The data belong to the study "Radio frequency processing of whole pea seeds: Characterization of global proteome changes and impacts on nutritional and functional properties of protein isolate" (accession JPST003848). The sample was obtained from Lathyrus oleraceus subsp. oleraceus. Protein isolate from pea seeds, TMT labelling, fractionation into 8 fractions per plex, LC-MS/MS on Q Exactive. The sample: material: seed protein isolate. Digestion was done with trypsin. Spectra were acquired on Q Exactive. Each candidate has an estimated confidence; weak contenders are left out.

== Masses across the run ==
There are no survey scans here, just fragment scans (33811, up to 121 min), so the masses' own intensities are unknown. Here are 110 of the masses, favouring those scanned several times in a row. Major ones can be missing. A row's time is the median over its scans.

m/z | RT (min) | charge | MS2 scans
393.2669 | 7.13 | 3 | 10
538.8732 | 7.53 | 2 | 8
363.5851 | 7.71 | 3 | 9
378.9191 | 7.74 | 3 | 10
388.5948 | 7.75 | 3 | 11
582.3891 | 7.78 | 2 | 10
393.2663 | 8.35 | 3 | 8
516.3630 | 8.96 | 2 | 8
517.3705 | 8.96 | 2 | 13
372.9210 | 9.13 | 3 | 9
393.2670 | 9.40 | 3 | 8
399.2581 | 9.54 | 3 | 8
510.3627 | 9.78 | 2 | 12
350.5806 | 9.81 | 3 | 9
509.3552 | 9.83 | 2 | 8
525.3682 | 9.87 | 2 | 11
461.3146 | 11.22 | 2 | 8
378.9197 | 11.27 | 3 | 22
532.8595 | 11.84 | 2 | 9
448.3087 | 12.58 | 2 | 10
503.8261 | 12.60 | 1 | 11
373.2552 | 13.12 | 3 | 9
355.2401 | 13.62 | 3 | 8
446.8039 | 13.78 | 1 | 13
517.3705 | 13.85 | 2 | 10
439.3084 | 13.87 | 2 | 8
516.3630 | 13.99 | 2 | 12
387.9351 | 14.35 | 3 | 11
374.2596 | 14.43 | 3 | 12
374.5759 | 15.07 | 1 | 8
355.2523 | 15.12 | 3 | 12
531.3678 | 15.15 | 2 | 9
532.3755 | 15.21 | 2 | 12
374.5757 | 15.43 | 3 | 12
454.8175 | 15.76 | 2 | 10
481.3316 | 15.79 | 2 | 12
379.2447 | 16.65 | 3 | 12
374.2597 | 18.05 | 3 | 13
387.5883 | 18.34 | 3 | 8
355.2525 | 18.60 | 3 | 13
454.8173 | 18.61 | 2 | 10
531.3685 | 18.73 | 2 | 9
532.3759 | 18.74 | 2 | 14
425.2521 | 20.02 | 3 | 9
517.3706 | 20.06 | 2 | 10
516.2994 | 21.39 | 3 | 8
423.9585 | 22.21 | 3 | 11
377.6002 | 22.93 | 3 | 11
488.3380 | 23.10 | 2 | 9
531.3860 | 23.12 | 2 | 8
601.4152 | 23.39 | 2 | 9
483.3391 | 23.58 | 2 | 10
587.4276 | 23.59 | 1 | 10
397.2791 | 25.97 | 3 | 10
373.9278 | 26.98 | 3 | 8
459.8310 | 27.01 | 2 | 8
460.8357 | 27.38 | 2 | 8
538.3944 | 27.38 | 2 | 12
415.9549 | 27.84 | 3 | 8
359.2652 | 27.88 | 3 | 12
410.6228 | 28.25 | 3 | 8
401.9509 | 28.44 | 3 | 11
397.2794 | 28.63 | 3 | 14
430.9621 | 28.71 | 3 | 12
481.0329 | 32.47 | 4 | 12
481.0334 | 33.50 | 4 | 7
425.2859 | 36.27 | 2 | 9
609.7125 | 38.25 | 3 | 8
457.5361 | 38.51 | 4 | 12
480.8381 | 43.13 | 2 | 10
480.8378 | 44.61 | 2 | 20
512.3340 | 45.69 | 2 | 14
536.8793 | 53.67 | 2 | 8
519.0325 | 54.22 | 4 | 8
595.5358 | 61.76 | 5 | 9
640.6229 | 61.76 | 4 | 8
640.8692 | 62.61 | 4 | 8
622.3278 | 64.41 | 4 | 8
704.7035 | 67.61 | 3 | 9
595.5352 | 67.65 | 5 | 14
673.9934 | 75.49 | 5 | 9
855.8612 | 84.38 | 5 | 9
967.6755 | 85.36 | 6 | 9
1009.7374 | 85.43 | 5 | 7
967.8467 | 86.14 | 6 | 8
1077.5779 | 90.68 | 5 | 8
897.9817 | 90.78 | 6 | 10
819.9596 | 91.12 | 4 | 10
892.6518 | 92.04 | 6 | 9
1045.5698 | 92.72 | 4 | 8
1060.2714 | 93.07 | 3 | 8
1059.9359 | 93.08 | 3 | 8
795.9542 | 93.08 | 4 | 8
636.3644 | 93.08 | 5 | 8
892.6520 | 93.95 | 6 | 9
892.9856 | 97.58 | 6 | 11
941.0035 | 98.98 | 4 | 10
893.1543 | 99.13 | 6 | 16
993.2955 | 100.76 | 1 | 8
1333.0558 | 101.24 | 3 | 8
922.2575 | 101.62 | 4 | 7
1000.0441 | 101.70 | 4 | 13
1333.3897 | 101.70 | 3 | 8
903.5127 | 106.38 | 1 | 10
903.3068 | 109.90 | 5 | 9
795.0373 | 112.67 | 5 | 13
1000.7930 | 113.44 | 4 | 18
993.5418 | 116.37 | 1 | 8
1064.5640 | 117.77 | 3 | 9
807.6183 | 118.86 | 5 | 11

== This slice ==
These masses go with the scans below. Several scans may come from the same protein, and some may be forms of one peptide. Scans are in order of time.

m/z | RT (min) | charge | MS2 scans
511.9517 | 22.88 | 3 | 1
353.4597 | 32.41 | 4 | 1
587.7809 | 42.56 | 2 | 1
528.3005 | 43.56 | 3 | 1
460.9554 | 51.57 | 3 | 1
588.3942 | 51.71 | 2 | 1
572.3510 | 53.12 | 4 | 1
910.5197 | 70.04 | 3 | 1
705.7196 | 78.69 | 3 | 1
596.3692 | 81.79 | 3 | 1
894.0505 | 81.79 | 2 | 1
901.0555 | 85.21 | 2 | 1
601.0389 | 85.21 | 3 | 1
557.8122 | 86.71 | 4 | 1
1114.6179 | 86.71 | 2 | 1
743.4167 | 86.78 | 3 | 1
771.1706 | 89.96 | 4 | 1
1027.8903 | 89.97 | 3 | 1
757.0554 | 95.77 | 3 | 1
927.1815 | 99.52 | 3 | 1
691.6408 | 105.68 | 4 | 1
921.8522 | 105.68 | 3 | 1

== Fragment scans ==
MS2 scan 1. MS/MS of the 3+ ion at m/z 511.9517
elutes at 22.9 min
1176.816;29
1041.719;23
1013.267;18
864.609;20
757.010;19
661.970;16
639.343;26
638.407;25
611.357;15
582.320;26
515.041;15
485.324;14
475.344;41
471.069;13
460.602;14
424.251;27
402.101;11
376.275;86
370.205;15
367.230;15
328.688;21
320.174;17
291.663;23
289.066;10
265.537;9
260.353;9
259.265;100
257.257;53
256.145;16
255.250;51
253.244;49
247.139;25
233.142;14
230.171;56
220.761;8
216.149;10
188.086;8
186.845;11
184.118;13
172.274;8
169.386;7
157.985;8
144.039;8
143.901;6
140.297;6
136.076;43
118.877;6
Candidate peptides: {"[+229.1629]-HGSAGQEYVK[+229.1629]": "99%"}
From: Dehydrin DHN2 (DHN2, P28640)
Matched peaks: 376.275 -> y1 | 475.344 -> y2 | 638.407 -> y3 | 367.230 -> b1 | 184.118 -> b1^2+ | 424.251 -> b2 | 256.145 -> b3^2+ | 582.320 -> b4 | 291.663 -> b4^2+ | 639.343 -> b5 | 320.174 -> b5^2+ | 247.139 -> b3-18^2+ | 136.076 -> Imm-Y | 230.171 -> tag ion

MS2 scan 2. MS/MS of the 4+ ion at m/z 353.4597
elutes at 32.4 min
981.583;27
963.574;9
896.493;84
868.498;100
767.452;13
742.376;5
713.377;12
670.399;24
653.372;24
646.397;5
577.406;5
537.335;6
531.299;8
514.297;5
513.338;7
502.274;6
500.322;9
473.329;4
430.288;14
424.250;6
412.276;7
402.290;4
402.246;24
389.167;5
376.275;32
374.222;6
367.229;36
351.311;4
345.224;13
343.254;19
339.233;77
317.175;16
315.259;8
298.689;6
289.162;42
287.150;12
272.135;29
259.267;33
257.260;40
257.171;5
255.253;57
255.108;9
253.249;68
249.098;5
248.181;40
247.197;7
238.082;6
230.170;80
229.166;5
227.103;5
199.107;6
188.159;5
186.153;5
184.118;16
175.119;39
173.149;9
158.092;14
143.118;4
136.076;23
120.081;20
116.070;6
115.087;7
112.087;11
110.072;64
Candidate peptides: {"[+229.1629]-HFRPELLNR": "99%"}
From: Chaperone protein ClpB1 (KIW84_041651, A0A9D4XAN9)
Matched peaks: 175.119 -> y1 | 289.162 -> y2 | 402.246 -> y3 | 367.229 -> b1 | 184.118 -> b1^2+ | 514.297 -> b2 | 670.399 -> b3 | 767.452 -> b4 | 896.493 -> b5 | 158.092 -> y1-17 | 272.135 -> y2-17 | 653.372 -> b3-17 | 339.233 -> a1 | 868.498 -> a5 | 110.072 -> Imm-H | 112.087 -> Imm-R-17 | 120.081 -> Imm-F | 230.170 -> tag ion

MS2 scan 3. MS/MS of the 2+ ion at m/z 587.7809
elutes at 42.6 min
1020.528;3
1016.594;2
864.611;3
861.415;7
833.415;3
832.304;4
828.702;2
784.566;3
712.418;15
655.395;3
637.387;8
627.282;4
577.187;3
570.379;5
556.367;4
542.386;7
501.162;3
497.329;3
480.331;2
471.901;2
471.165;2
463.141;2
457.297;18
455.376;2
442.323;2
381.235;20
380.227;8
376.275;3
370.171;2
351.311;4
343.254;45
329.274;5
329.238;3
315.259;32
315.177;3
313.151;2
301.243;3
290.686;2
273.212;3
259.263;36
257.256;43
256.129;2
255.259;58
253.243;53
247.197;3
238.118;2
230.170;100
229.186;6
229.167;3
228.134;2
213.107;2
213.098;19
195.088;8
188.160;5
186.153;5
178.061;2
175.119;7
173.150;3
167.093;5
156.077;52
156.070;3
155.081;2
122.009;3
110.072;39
Candidate peptides: {"[+229.1629]-LPGTGGC[+45.9877]TGH": "90%"}
From: Dehydrin DHN2 (DHN2, P28640) (or a close relative)
Matched peaks: 156.077 -> y1 | 213.098 -> y2 | 463.141 -> y4 | 577.187 -> y6 | 832.304 -> y9 | 343.254 -> b1 | 497.329 -> b3 | 655.395 -> b5 | 712.418 -> b6 | 861.415 -> b7 | 195.088 -> y2-18 | 637.387 -> b5-18 | 315.259 -> a1 | 833.415 -> a7 | 238.118 -> internal PGT-18 | 256.129 -> internal PGT | 313.151 -> internal PGTG | 370.171 -> internal PGTGG | 110.072 -> Imm-H | 230.170 -> tag ion

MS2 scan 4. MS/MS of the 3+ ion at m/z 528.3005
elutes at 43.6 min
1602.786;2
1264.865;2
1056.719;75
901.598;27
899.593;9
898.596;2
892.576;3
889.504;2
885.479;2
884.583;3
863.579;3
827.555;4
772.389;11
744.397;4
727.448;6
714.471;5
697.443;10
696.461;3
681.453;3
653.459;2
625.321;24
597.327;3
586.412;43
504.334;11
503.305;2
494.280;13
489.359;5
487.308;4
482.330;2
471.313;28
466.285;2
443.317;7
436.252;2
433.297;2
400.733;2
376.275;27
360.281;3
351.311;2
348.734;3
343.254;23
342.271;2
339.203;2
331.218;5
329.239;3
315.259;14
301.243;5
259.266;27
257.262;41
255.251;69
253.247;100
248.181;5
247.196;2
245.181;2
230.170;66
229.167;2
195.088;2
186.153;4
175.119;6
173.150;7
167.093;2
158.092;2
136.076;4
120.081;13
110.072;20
Candidate peptides: {"[+229.1629]-TYMFIGHQK[+229.1629]": "99%"}
From: Acetyl-coenzyme A carboxylase carboxyl transferase subunit alpha, chloroplastic (ACCA, Q41008)
Matched peaks: 376.275 -> y1 | 504.334 -> y2 | 331.218 -> b1 | 494.280 -> b2 | 625.321 -> b3 | 772.389 -> b4 | 885.479 -> b5 | 487.308 -> y2-17 | 466.285 -> a2 | 597.327 -> a3 | 744.397 -> a4 | 110.072 -> Imm-H | 120.081 -> Imm-F | 136.076 -> Imm-Y | 230.170 -> tag ion

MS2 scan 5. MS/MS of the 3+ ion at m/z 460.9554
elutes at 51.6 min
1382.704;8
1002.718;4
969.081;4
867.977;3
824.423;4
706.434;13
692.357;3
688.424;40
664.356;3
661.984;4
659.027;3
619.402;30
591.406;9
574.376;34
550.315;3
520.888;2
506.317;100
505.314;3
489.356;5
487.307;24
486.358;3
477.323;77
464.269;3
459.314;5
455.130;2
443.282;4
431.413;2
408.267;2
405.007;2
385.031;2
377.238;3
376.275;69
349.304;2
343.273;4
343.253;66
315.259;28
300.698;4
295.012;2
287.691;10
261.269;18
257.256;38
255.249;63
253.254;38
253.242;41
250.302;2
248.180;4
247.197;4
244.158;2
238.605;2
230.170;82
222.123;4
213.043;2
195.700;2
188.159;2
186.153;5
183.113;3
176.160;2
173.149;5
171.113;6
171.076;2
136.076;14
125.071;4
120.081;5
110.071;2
Candidate peptides: {"[+229.1629]-IYLSTPTK[+229.1629]": "99%"}
From: glucose-6-phosphate 1-epimerase (KIW84_014049, A0A9D5GYM1)
Matched peaks: 376.275 -> y1 | 477.323 -> y2 | 574.376 -> y3 | 287.691 -> y3^2+ | 343.253 -> b1 | 506.317 -> b2 | 619.402 -> b3 | 706.434 -> b4 | 459.314 -> y2-18 | 688.424 -> b4-18 | 315.259 -> a1 | 591.406 -> a3 | 136.076 -> Imm-Y | 230.170 -> tag ion

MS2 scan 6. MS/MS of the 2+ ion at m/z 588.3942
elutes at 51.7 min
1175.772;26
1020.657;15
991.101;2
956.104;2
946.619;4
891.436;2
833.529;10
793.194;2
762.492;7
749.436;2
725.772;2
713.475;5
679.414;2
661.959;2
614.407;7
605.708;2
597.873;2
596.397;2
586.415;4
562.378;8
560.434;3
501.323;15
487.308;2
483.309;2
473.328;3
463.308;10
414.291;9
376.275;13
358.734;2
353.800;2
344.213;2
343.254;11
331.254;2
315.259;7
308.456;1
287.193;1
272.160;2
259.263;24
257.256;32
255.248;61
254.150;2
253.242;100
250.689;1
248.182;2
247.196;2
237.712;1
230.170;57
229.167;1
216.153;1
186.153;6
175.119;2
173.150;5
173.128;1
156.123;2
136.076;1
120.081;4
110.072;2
Candidate peptides: {"[+229.1629]-LASIVSK[+229.1629]": "99%"}
From: Sieve element occlusion (KIW84_063245, A0A9D4W9K0)
Matched peaks: 376.275 -> y1 | 463.308 -> y2 | 562.378 -> y3 | 762.492 -> y5 | 833.529 -> y6 | 343.254 -> b1 | 414.291 -> b2 | 501.323 -> b3 | 614.407 -> b4 | 713.475 -> b5 | 483.309 -> b3-18 | 596.397 -> b4-18 | 315.259 -> a1 | 473.328 -> a3 | 586.415 -> a4 | 1175.772 -> parent | 254.150 -> internal ASI-18 | 272.160 -> internal ASI | 230.170 -> tag ion

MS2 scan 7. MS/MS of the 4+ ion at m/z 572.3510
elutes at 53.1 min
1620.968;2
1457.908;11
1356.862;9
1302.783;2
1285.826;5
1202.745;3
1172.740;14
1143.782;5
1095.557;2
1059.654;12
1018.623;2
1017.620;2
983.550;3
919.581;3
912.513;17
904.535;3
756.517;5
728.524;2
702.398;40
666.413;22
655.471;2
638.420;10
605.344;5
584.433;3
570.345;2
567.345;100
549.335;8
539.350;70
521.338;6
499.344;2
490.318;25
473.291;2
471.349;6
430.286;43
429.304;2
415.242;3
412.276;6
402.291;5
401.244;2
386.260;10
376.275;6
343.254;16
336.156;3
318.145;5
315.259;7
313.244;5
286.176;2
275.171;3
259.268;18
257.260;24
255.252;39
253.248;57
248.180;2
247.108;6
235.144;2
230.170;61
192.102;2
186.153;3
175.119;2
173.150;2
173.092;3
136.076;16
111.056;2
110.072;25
Candidate peptides: {"[+229.1629]-LSHVYTAILK[+229.1629]PDNK[+229.1629]": "99%"}
From: Calnexin homolog (KIW84_071049, A0A9D4ZT44)
Matched peaks: 376.275 -> y1 | 490.318 -> y2 | 605.344 -> y3 | 702.398 -> y4 | 1059.654 -> y5 | 1172.740 -> y6 | 1285.826 -> y7 | 1356.862 -> y8 | 1457.908 -> y9 | 1620.968 -> y10 | 343.254 -> b1 | 430.286 -> b2 | 567.345 -> b3 | 666.413 -> b4 | 415.242 -> b5^2+ | 473.291 -> y2-17 | 412.276 -> b2-18 | 549.335 -> b3-18 | 275.171 -> b3-18^2+ | 912.513 -> b6-18 | 983.550 -> b7-18 | 315.259 -> a1 | 402.291 -> a2 | 539.350 -> a3 | 638.420 -> a4 | 173.092 -> internal TA | 286.176 -> internal TAI | 318.145 -> internal YTA-18 | 336.156 -> internal YTA | 471.349 -> internal LK[+229.1629] | 570.345 -> internal K[+229.1629]PD | 584.433 -> internal ILK[+229.1629] | 655.471 -> internal AILK[+229.1629] | 110.072 -> Imm-H | 136.076 -> Imm-Y | 230.170 -> tag ion

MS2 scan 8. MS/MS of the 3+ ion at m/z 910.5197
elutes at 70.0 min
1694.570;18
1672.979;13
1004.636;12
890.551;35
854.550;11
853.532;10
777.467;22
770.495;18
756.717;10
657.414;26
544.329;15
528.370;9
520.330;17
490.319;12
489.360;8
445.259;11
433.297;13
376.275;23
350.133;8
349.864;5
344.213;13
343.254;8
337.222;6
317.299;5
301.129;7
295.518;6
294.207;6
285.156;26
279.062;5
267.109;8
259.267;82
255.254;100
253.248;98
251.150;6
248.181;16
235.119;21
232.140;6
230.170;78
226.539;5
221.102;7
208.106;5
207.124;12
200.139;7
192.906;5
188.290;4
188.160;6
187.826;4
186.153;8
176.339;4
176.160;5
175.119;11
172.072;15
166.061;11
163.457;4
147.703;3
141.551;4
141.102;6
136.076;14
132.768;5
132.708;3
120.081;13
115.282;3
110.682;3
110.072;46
Candidate peptides: {"[+229.1629]-NTVIIM[+15.9949]TSNLGAEHLLSGLSGK[+229.1629]": "90%"}
From: Chaperone protein ClpB1 (KIW84_041651, A0A9D4XAN9)
Matched peaks: 376.275 -> y1 | 433.297 -> y2 | 520.330 -> y3 | 777.467 -> y6 | 890.551 -> y7 | 344.213 -> b1 | 445.259 -> b2 | 544.329 -> b3 | 657.414 -> b4 | 770.495 -> b5 | 853.532 -> b6-64 | 285.156 -> internal NLG | 110.072 -> Imm-H | 230.170 -> tag ion

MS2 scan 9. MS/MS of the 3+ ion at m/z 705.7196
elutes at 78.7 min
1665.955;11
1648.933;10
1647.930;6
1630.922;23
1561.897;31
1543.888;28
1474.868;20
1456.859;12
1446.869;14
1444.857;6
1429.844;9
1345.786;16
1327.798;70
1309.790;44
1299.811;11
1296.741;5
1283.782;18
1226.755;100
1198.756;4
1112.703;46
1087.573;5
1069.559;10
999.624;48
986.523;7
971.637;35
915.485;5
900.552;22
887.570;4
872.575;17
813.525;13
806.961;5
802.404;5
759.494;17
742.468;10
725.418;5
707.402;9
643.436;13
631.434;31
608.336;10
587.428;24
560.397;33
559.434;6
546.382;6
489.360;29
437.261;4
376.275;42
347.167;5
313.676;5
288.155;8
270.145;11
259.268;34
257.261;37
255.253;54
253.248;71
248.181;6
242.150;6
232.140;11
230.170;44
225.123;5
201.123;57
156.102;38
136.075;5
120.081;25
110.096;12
Candidate peptides: {"[+229.1629]-AHTSVFNTLLQVLDDGR": "90%"}
From: Chaperone protein ClpB1 (KIW84_041651, A0A9D4XAN9)
Matched peaks: 232.140 -> y2 | 347.167 -> y3 | 802.404 -> y7 | 915.485 -> y8 | 313.676 -> b4^2+ | 725.418 -> b5 | 986.523 -> b7 | 1087.573 -> b8 | 608.336 -> b4-18 | 707.402 -> b5-18 | 1069.559 -> b8-18 | 120.081 -> Imm-F | 230.170 -> tag ion

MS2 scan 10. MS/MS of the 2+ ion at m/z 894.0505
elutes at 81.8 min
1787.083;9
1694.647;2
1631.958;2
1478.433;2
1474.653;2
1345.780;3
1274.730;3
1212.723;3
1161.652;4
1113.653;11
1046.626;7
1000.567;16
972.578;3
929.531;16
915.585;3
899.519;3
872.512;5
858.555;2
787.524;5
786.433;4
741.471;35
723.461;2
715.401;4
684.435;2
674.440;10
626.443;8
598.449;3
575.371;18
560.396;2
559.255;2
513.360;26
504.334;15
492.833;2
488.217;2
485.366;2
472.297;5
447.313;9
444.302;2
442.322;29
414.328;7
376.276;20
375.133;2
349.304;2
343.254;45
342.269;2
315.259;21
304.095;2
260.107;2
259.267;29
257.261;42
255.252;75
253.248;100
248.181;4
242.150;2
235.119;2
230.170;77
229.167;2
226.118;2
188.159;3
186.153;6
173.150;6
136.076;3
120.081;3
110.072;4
Candidate peptides: {"[+229.1629]-LVALDMGALVAGAK[+229.1629]": "99%"}
From: a variant or close relative of Chaperone protein ClpB1 (KIW84_041651, A0A9D4XAN9)
Matched peaks: 376.276 -> y1 | 447.313 -> y2 | 504.334 -> y3 | 575.371 -> y4 | 674.440 -> y5 | 787.524 -> y6 | 858.555 -> y7 | 915.585 -> y8 | 1046.626 -> y9 | 1161.652 -> y10 | 1274.730 -> y11 | 1345.780 -> y12 | 343.254 -> b1 | 442.322 -> b2 | 513.360 -> b3 | 626.443 -> b4 | 741.471 -> b5 | 872.512 -> b6 | 929.531 -> b7 | 1000.567 -> b8 | 1113.653 -> b9 | 1212.723 -> b10 | 723.461 -> b5-18 | 315.259 -> a1 | 414.328 -> a2 | 485.366 -> a3 | 598.449 -> a4 | 972.578 -> a8 | 1787.083 -> parent | 242.150 -> internal GAL | 260.107 -> internal MGA | 304.095 -> internal DMG | 375.133 -> internal DMGA | 230.170 -> tag ion

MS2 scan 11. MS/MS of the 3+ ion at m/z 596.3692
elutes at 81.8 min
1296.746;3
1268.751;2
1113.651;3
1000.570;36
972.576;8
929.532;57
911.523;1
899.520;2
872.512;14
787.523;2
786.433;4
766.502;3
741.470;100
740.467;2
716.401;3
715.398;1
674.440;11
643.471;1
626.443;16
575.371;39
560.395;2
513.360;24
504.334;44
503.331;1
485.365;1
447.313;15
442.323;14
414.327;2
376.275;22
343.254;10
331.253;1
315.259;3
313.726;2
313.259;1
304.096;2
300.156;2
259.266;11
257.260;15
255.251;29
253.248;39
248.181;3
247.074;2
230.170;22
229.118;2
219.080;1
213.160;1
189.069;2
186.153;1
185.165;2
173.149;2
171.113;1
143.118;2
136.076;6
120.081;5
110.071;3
The same neutral mass as scan 10, in a different charge state and at about the same time. The peaks in common include that scan's b8, b9, y1, y2, y3, y4, y5 and y6.
Candidate peptides: {"[+229.1629]-LVALDMGALVAGAK[+229.1629]": "99%"}
From: a variant or close relative of Chaperone protein ClpB1 (KIW84_041651, A0A9D4XAN9)
Matched peaks: 376.275 -> y1 | 447.313 -> y2 | 504.334 -> y3 | 575.371 -> y4 | 674.440 -> y5 | 787.523 -> y6 | 343.254 -> b1 | 442.323 -> b2 | 513.360 -> b3 | 626.443 -> b4 | 741.470 -> b5 | 872.512 -> b6 | 929.532 -> b7 | 1000.570 -> b8 | 1113.651 -> b9 | 911.523 -> b7-18 | 315.259 -> a1 | 414.327 -> a2 | 485.365 -> a3 | 972.576 -> a8 | 143.118 -> internal VA-28 | 171.113 -> internal VA | 185.165 -> internal LV-28 | 189.069 -> internal MG | 213.160 -> internal LV | 219.080 -> internal DM-28 | 229.118 -> internal LD | 247.074 -> internal DM | 300.156 -> internal ALD | 304.096 -> internal DMG | 230.170 -> tag ion

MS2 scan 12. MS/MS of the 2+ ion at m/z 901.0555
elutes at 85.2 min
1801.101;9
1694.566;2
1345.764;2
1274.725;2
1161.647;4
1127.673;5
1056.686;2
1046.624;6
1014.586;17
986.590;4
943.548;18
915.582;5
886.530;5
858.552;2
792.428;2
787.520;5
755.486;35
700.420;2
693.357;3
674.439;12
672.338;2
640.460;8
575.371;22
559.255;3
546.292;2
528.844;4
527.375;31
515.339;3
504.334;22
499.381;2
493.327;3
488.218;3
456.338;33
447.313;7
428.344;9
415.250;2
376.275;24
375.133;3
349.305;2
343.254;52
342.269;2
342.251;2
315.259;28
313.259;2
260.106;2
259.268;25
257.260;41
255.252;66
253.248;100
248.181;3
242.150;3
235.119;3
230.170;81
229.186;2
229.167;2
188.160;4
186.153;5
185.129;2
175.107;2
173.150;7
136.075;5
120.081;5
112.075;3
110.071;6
Candidate peptides: {"[+229.1629]-LIALDMGALVAGAK[+229.1629]": "99%"}
From: Chaperone protein ClpB1 (KIW84_041651, A0A9D4XAN9)
Matched peaks: 376.275 -> y1 | 447.313 -> y2 | 504.334 -> y3 | 575.371 -> y4 | 674.439 -> y5 | 787.520 -> y6 | 915.582 -> y8 | 1046.624 -> y9 | 1161.647 -> y10 | 1274.725 -> y11 | 1345.764 -> y12 | 343.254 -> b1 | 456.338 -> b2 | 527.375 -> b3 | 640.460 -> b4 | 755.486 -> b5 | 886.530 -> b6 | 943.548 -> b7 | 1014.586 -> b8 | 1127.673 -> b9 | 315.259 -> a1 | 428.344 -> a2 | 499.381 -> a3 | 986.590 -> a8 | 1801.101 -> parent | 185.129 -> internal IA | 242.150 -> internal GAL | 260.106 -> internal MGA | 375.133 -> internal DMGA | 230.170 -> tag ion

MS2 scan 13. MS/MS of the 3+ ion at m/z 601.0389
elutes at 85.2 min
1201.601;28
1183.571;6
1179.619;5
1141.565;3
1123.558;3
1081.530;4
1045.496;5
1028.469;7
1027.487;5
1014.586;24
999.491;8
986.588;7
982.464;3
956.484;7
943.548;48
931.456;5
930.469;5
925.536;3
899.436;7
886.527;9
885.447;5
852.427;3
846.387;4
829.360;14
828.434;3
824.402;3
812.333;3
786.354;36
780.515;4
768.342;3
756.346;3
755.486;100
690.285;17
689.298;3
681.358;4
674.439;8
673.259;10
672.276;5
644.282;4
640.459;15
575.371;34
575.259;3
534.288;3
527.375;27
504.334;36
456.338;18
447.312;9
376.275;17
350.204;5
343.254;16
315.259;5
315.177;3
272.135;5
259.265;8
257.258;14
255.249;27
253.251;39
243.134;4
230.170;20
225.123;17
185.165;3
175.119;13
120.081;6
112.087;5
The same neutral mass as scan 12, at another charge and at about the same time. Shared peaks include scan 12's b6, b7, b8, y1, y2, y3, y4 and y5.
Candidate peptides: {"[+229.1629]-LIALDMGALVAGAK[+229.1629]": "99%"}
From: Chaperone protein ClpB1 (KIW84_041651, A0A9D4XAN9)
Matched peaks: 376.275 -> y1 | 447.312 -> y2 | 504.334 -> y3 | 575.371 -> y4 | 674.439 -> y5 | 343.254 -> b1 | 456.338 -> b2 | 527.375 -> b3 | 640.459 -> b4 | 755.486 -> b5 | 886.527 -> b6 | 943.548 -> b7 | 1014.586 -> b8 | 925.536 -> b7-18 | 315.259 -> a1 | 986.588 -> a8 | 230.170 -> tag ion

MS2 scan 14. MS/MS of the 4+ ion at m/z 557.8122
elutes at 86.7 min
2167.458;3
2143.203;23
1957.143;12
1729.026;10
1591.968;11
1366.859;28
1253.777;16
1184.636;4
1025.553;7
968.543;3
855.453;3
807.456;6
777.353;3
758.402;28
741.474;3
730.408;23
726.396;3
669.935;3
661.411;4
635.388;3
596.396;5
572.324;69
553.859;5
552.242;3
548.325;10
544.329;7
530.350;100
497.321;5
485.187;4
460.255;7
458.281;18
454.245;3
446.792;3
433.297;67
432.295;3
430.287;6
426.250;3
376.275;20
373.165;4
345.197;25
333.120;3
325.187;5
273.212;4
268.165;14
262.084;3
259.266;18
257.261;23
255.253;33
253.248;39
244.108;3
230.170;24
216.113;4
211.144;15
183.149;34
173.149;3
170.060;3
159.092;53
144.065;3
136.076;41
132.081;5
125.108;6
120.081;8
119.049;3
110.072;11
Candidate peptides: {"[+229.1629]-DINWPLGWPIGGYPGK[+229.1629]": "99%"}
From: Glutamine synthetase root isozyme A (GS3A, P07694) (or a close relative)
Matched peaks: 376.275 -> y1 | 433.297 -> y2 | 530.350 -> y3 | 807.456 -> y6 | 345.197 -> b1 | 458.281 -> b2 | 572.324 -> b3 | 758.402 -> b4 | 855.453 -> b5 | 968.543 -> b6 | 1025.553 -> b7 | 430.287 -> a2 | 544.329 -> a3 | 730.408 -> a4 | 183.149 -> internal PL-28 | 211.144 -> internal PL | 216.113 -> internal GW-28 | 244.108 -> internal GW | 268.165 -> internal PLG | 325.187 -> internal PIGG | 454.245 -> internal WPLG | 136.076 -> Imm-Y | 159.092 -> Imm-W | 230.170 -> tag ion

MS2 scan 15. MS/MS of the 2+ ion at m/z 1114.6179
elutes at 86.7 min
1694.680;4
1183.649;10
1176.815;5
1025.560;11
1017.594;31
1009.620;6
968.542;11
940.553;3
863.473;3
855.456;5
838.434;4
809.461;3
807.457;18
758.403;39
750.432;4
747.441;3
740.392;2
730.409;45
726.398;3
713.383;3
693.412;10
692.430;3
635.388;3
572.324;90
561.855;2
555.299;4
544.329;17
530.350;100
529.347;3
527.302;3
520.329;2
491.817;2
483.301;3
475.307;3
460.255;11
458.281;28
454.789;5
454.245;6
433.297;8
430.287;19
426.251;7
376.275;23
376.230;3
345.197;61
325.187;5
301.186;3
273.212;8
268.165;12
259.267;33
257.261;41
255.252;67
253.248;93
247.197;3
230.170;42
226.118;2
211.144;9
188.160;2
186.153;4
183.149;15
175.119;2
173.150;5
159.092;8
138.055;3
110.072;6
Same neutral mass as scan 14, at another charge and at about the same time. The peaks in common include that scan's b4, b5, b6, b7, y1, y2, y3 and y6.
Candidate peptides: {"[+229.1629]-DINWPLGWPIGGYPGK[+229.1629]": "99%"}
From: Glutamine synthetase root isozyme A (GS3A, P07694) (or a close relative)
Matched peaks: 376.275 -> y1 | 433.297 -> y2 | 530.350 -> y3 | 693.412 -> y4 | 750.432 -> y5 | 807.457 -> y6 | 1017.594 -> y8 | 345.197 -> b1 | 458.281 -> b2 | 572.324 -> b3 | 758.403 -> b4 | 855.456 -> b5 | 968.542 -> b6 | 1025.560 -> b7 | 555.299 -> b3-17 | 740.392 -> b4-18 | 838.434 -> b5-17 | 430.287 -> a2 | 544.329 -> a3 | 730.409 -> a4 | 183.149 -> internal PL-28 | 211.144 -> internal PL | 268.165 -> internal PLG | 325.187 -> internal PIGG | 454.245 -> internal WPLG | 159.092 -> Imm-W | 230.170 -> tag ion

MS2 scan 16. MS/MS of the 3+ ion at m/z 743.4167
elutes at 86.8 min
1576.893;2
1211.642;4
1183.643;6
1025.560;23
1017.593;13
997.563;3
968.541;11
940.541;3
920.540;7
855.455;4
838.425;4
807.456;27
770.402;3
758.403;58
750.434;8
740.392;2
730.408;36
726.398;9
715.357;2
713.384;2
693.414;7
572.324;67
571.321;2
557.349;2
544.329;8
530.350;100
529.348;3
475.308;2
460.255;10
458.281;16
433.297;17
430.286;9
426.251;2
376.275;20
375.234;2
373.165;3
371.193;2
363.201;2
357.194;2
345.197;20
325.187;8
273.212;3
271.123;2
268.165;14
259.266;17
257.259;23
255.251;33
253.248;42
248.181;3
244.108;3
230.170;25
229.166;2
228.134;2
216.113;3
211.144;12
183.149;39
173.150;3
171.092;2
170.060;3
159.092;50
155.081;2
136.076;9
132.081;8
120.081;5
The same neutral mass as scan 15, in a different charge state and at about the same time. Shared peaks include that scan's b7, y1, y2, y3, y4, y5, y6 and y8.
Candidate peptides: {"[+229.1629]-DINWPLGWPIGGYPGK[+229.1629]": "99%"}
From: Glutamine synthetase root isozyme A (GS3A, P07694) (or a close relative)
Matched peaks: 376.275 -> y1 | 433.297 -> y2 | 530.350 -> y3 | 693.414 -> y4 | 750.434 -> y5 | 807.456 -> y6 | 920.540 -> y7 | 1017.593 -> y8 | 345.197 -> b1 | 458.281 -> b2 | 572.324 -> b3 | 758.403 -> b4 | 855.455 -> b5 | 968.541 -> b6 | 1025.560 -> b7 | 1211.642 -> b8 | 740.392 -> b4-18 | 838.425 -> b5-17 | 430.286 -> a2 | 544.329 -> a3 | 730.408 -> a4 | 940.541 -> a6 | 997.563 -> a7 | 1183.643 -> a8 | 155.081 -> internal PG | 183.149 -> internal PL-28 | 211.144 -> internal PL | 216.113 -> internal GW-28 | 228.134 -> internal IN | 244.108 -> internal GW | 268.165 -> internal PLG | 325.187 -> internal PIGG | 357.194 -> internal LGW | 136.076 -> Imm-Y | 159.092 -> Imm-W | 230.170 -> tag ion

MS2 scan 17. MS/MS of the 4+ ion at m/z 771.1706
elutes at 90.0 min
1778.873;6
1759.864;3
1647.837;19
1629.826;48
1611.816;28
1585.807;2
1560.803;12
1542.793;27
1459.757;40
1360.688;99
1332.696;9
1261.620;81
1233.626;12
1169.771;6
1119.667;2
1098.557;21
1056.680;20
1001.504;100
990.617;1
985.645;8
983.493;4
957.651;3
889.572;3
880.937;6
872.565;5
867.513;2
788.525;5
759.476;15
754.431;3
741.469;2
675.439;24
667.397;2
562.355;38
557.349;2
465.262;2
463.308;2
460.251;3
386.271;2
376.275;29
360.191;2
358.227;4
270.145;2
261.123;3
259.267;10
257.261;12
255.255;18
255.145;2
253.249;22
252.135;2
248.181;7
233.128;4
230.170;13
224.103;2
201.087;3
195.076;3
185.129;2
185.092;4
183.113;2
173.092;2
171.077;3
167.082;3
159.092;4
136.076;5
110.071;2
Candidate peptides: {"[+229.1629]-RPASNMDPYVVTSMIAETTILWK[+229.1629]": "99%"}
From: Glutamine synthetase root isozyme A (GS3A, P07694) (or a close relative)
Matched peaks: 376.275 -> y1 | 562.355 -> y2 | 675.439 -> y3 | 788.525 -> y4 | 889.572 -> y5 | 990.617 -> y6 | 1119.667 -> y7 | 386.271 -> b1 | 1001.504 -> b7 | 1098.557 -> b8 | 1261.620 -> b9 | 1360.688 -> b10 | 1459.757 -> b11 | 1560.803 -> b12 | 1647.837 -> b13 | 1778.873 -> b14 | 983.493 -> b7-18 | 1542.793 -> b12-18 | 1629.826 -> b13-18 | 880.937 -> b14-18^2+ | 1233.626 -> a9 | 1332.696 -> a10 | 173.092 -> internal AE-28 | 185.129 -> internal IA | 201.087 -> internal AE | 233.128 -> internal PY-28 | 261.123 -> internal PY | 360.191 -> internal PYV | 136.076 -> Imm-Y | 159.092 -> Imm-W | 230.170 -> tag ion

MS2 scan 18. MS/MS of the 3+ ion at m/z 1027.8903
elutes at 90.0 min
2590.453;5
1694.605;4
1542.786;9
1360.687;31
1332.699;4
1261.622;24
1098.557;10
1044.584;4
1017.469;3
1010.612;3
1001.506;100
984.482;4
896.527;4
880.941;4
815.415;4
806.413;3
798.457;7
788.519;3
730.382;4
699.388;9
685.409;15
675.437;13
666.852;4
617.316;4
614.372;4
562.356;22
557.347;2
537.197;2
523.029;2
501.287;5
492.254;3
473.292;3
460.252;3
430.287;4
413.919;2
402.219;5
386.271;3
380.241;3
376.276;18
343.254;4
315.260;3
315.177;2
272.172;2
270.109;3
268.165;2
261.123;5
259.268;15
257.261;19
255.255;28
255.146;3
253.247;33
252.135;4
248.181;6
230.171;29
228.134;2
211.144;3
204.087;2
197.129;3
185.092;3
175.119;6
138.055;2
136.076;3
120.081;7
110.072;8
Same neutral mass as scan 17, in a different charge state and at about the same time. Recurring here: that scan's b7, b8, b9, b10, y1, y2, y3 and y4.
Candidate peptides: {"[+229.1629]-RPASNMDPYVVTSMIAETTILWK[+229.1629]": "90%"}
From: Glutamine synthetase root isozyme A (GS3A, P07694) (or a close relative)
Matched peaks: 376.276 -> y1 | 562.356 -> y2 | 675.437 -> y3 | 788.519 -> y4 | 386.271 -> b1 | 1001.506 -> b7 | 1098.557 -> b8 | 1261.622 -> b9 | 1360.687 -> b10 | 730.382 -> b11^2+ | 984.482 -> b7-17 | 492.254 -> b7-18^2+ | 1542.786 -> b12-18 | 815.415 -> b13-18^2+ | 880.941 -> b14-18^2+ | 1332.699 -> a10 | 261.123 -> internal PY | 136.076 -> Imm-Y | 230.171 -> tag ion

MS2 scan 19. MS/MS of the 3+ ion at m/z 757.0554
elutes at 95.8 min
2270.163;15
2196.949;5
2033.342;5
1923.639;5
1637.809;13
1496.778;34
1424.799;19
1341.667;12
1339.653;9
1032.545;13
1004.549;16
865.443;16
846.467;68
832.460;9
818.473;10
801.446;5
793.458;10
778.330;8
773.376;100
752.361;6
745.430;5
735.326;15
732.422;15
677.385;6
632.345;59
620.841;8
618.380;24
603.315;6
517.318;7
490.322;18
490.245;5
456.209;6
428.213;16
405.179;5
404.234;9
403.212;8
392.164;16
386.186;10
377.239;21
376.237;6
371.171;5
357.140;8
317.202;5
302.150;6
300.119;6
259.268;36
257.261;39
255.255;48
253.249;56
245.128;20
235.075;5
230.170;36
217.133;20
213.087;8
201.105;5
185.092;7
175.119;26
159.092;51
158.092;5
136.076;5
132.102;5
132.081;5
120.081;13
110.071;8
Candidate peptides: no reliable match

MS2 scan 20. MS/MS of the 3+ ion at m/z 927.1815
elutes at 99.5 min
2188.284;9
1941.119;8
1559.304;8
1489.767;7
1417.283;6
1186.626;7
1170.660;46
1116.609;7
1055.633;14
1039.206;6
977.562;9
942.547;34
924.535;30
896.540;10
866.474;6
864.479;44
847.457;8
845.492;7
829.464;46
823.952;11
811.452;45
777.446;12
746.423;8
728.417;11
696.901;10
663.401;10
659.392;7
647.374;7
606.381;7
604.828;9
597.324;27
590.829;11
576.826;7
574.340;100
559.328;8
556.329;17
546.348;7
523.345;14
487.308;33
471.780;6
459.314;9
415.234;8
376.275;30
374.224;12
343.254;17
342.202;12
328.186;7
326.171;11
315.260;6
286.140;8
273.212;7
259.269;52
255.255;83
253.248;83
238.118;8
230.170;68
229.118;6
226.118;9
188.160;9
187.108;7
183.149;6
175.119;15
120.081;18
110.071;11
Candidate peptides: {"[+229.1629]-SGLSPGTLLDVLDLGAISNGM[+15.9949]FK[+229.1629]": "90%"}
From: Oxidoreductase glyr1 (KIW84_045388, A0A9D5AX55)
Matched peaks: 376.275 -> y1 | 523.345 -> y2 | 374.224 -> b2 | 487.308 -> b3 | 574.340 -> b4 | 728.417 -> b6 | 829.464 -> b7 | 942.547 -> b8 | 1055.633 -> b9 | 1170.660 -> b10 | 606.381 -> y3-64 | 663.401 -> y4-64 | 777.446 -> y5-64 | 864.479 -> y6-64 | 977.562 -> y7-64 | 556.329 -> b4-18 | 811.452 -> b7-18 | 924.535 -> b8-18 | 459.314 -> a3 | 546.348 -> a4 | 286.140 -> internal DLG | 328.186 -> internal LDV | 342.202 -> internal LLD | 597.324 -> internal PGTLLD | 120.081 -> Imm-F | 230.170 -> tag ion

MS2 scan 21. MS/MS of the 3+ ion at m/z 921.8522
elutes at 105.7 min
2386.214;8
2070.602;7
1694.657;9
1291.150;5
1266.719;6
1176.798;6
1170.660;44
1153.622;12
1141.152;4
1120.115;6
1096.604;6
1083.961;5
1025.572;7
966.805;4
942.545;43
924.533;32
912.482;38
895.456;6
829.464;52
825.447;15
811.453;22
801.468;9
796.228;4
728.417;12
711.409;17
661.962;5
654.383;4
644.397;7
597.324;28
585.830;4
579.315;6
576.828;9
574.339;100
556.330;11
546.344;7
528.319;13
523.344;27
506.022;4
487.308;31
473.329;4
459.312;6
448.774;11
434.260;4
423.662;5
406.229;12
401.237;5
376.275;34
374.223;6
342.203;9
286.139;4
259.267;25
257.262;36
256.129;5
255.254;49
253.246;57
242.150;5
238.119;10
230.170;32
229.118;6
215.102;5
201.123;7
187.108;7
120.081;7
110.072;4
Against scan 20, the neutral mass is about 15.99 Da lighter. Shared peaks include scan 20's b3, b4, b6, b7, b8, b10, y1 and y2.
Candidate peptides: {"[+229.1629]-SGLSPGTLLDVLDLGAISNGMFK[+229.1629]": "99%"}
From: Oxidoreductase glyr1 (KIW84_045388, A0A9D5AX55)
Matched peaks: 376.275 -> y1 | 523.344 -> y2 | 654.383 -> y3 | 711.409 -> y4 | 825.447 -> y5 | 912.482 -> y6 | 1025.572 -> y7 | 1096.604 -> y8 | 1153.622 -> y9 | 1266.719 -> y10 | 374.223 -> b2 | 487.308 -> b3 | 574.339 -> b4 | 728.417 -> b6 | 829.464 -> b7 | 942.545 -> b8 | 1170.660 -> b10 | 895.456 -> y6-17 | 556.330 -> b4-18 | 811.453 -> b7-18 | 924.533 -> b8-18 | 459.312 -> a3 | 546.344 -> a4 | 801.468 -> a7 | 187.108 -> internal DV-28 | 201.123 -> internal LS | 215.102 -> internal DV | 229.118 -> internal LD | 238.119 -> internal PGT-18 | 242.150 -> internal LGA | 256.129 -> internal PGT | 286.139 -> internal DLG | 342.203 -> internal LLD | 597.324 -> internal PGTLLD | 120.081 -> Imm-F | 230.170 -> tag ion

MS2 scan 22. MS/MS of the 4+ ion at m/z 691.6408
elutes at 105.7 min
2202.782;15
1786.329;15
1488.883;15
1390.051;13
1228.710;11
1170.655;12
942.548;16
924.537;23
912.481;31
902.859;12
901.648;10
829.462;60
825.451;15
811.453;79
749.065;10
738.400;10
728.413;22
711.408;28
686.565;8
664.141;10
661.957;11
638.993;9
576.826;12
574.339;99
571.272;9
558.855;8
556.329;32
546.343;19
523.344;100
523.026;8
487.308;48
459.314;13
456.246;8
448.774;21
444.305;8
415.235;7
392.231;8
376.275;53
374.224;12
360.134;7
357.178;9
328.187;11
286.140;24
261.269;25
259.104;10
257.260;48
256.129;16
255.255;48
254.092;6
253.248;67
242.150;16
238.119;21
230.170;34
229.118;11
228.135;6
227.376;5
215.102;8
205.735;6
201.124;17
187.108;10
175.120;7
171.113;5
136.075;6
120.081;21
The same neutral mass as scan 21, in a different charge state and at about the same time. Shared peaks include that scan's b7, b8, b10, y1, y2, y4, y5 and y6.
Candidate peptides: {"[+229.1629]-SGLSPGTLLDVLDLGAISNGMFK[+229.1629]": "99%"}
From: Oxidoreductase glyr1 (KIW84_045388, A0A9D5AX55)
Matched peaks: 376.275 -> y1 | 523.344 -> y2 | 711.408 -> y4 | 825.451 -> y5 | 912.481 -> y6 | 374.224 -> b2 | 487.308 -> b3 | 574.339 -> b4 | 728.413 -> b6 | 829.462 -> b7 | 942.548 -> b8 | 1170.655 -> b10 | 556.329 -> b4-18 | 811.453 -> b7-18 | 924.537 -> b8-18 | 459.314 -> a3 | 546.343 -> a4 | 171.113 -> internal GL | 187.108 -> internal DV-28 | 201.124 -> internal LS | 215.102 -> internal DV | 229.118 -> internal LD | 238.119 -> internal PGT-18 | 242.150 -> internal LGA | 256.129 -> internal PGT | 259.104 -> internal SNG | 286.140 -> internal DLG | 328.187 -> internal LDV | 357.178 -> internal DLGA | 120.081 -> Imm-F | 230.170 -> tag ion

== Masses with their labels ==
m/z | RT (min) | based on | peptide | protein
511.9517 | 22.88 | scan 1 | [+229.1629]-HGSAGQEYVK[+229.1629] | DHN2
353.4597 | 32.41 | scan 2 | [+229.1629]-HFRPELLNR | Chaperone protein ClpB1 (A0A9D4XAN9)
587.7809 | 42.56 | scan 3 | [+229.1629]-LPGTGGC[+45.9877]TGH | DHN2 (or a close relative)
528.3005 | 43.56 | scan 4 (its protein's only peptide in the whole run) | [+229.1629]-TYMFIGHQK[+229.1629] | ACCA (rests on one peptide)
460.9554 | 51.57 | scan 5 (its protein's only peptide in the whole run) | [+229.1629]-IYLSTPTK[+229.1629] | glucose-6-phosphate 1-epimerase (A0A9D5GYM1) (rests on one peptide)
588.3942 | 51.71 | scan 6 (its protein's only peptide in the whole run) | [+229.1629]-LASIVSK[+229.1629] | Sieve element occlusion (A0A9D4W9K0) (rests on one peptide)
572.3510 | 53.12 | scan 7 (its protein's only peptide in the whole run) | [+229.1629]-LSHVYTAILK[+229.1629]PDNK[+229.1629] | Calnexin homolog (A0A9D4ZT44) (rests on one peptide)
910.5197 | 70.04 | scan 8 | [+229.1629]-NTVIIM[+15.9949]TSNLGAEHLLSGLSGK[+229.1629] | Chaperone protein ClpB1 (A0A9D4XAN9)
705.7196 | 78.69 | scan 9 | [+229.1629]-AHTSVFNTLLQVLDDGR | Chaperone protein ClpB1 (A0A9D4XAN9)
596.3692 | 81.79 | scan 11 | [+229.1629]-LVALDMGALVAGAK[+229.1629] | a variant or close relative of Chaperone protein ClpB1 (A0A9D4XAN9)
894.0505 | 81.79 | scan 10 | [+229.1629]-LVALDMGALVAGAK[+229.1629] | a variant or close relative of Chaperone protein ClpB1 (A0A9D4XAN9)
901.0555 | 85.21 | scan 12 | [+229.1629]-LIALDMGALVAGAK[+229.1629] | Chaperone protein ClpB1 (A0A9D4XAN9)
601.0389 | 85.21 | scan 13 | [+229.1629]-LIALDMGALVAGAK[+229.1629] | Chaperone protein ClpB1 (A0A9D4XAN9)
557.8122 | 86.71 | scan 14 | [+229.1629]-DINWPLGWPIGGYPGK[+229.1629] | GS3A (or a close relative)
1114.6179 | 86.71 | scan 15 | [+229.1629]-DINWPLGWPIGGYPGK[+229.1629] | GS3A (or a close relative)
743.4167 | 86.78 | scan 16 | [+229.1629]-DINWPLGWPIGGYPGK[+229.1629] | GS3A (or a close relative)
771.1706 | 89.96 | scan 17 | [+229.1629]-RPASNMDPYVVTSMIAETTILWK[+229.1629] | GS3A (or a close relative)
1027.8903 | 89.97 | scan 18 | [+229.1629]-RPASNMDPYVVTSMIAETTILWK[+229.1629] | GS3A (or a close relative)
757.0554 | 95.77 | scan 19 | unlabelled | -
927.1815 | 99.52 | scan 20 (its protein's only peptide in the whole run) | [+229.1629]-SGLSPGTLLDVLDLGAISNGM[+15.9949]FK[+229.1629] | Oxidoreductase glyr1 (A0A9D5AX55) (rests on one peptide)
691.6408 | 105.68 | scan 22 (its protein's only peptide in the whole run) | [+229.1629]-SGLSPGTLLDVLDLGAISNGMFK[+229.1629] | Oxidoreductase glyr1 (A0A9D5AX55) (rests on one peptide)
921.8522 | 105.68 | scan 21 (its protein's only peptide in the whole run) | [+229.1629]-SGLSPGTLLDVLDLGAISNGMFK[+229.1629] | Oxidoreductase glyr1 (A0A9D5AX55) (rests on one peptide)

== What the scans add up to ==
- Scans 1 and 3: 2 peptides of Dehydrin DHN2 (DHN2, P28640). These scans cover residues 178-187 and 223-232 of its 232 residues. 1 of the peptides could also come from a close relative.
- Scans 2, 8, 9, 10, 11, 12 and 13: 5 peptides of Chaperone protein ClpB1 (KIW84_041651, A0A9D4XAN9) or of its close relatives.
- Scans 14, 15, 16, 17 and 18: 2 peptides of Glutamine synthetase root isozyme A (GS3A, P07694). These scans cover residues 138-153 and 333-355 of its 357 residues. Each could also come from a close relative.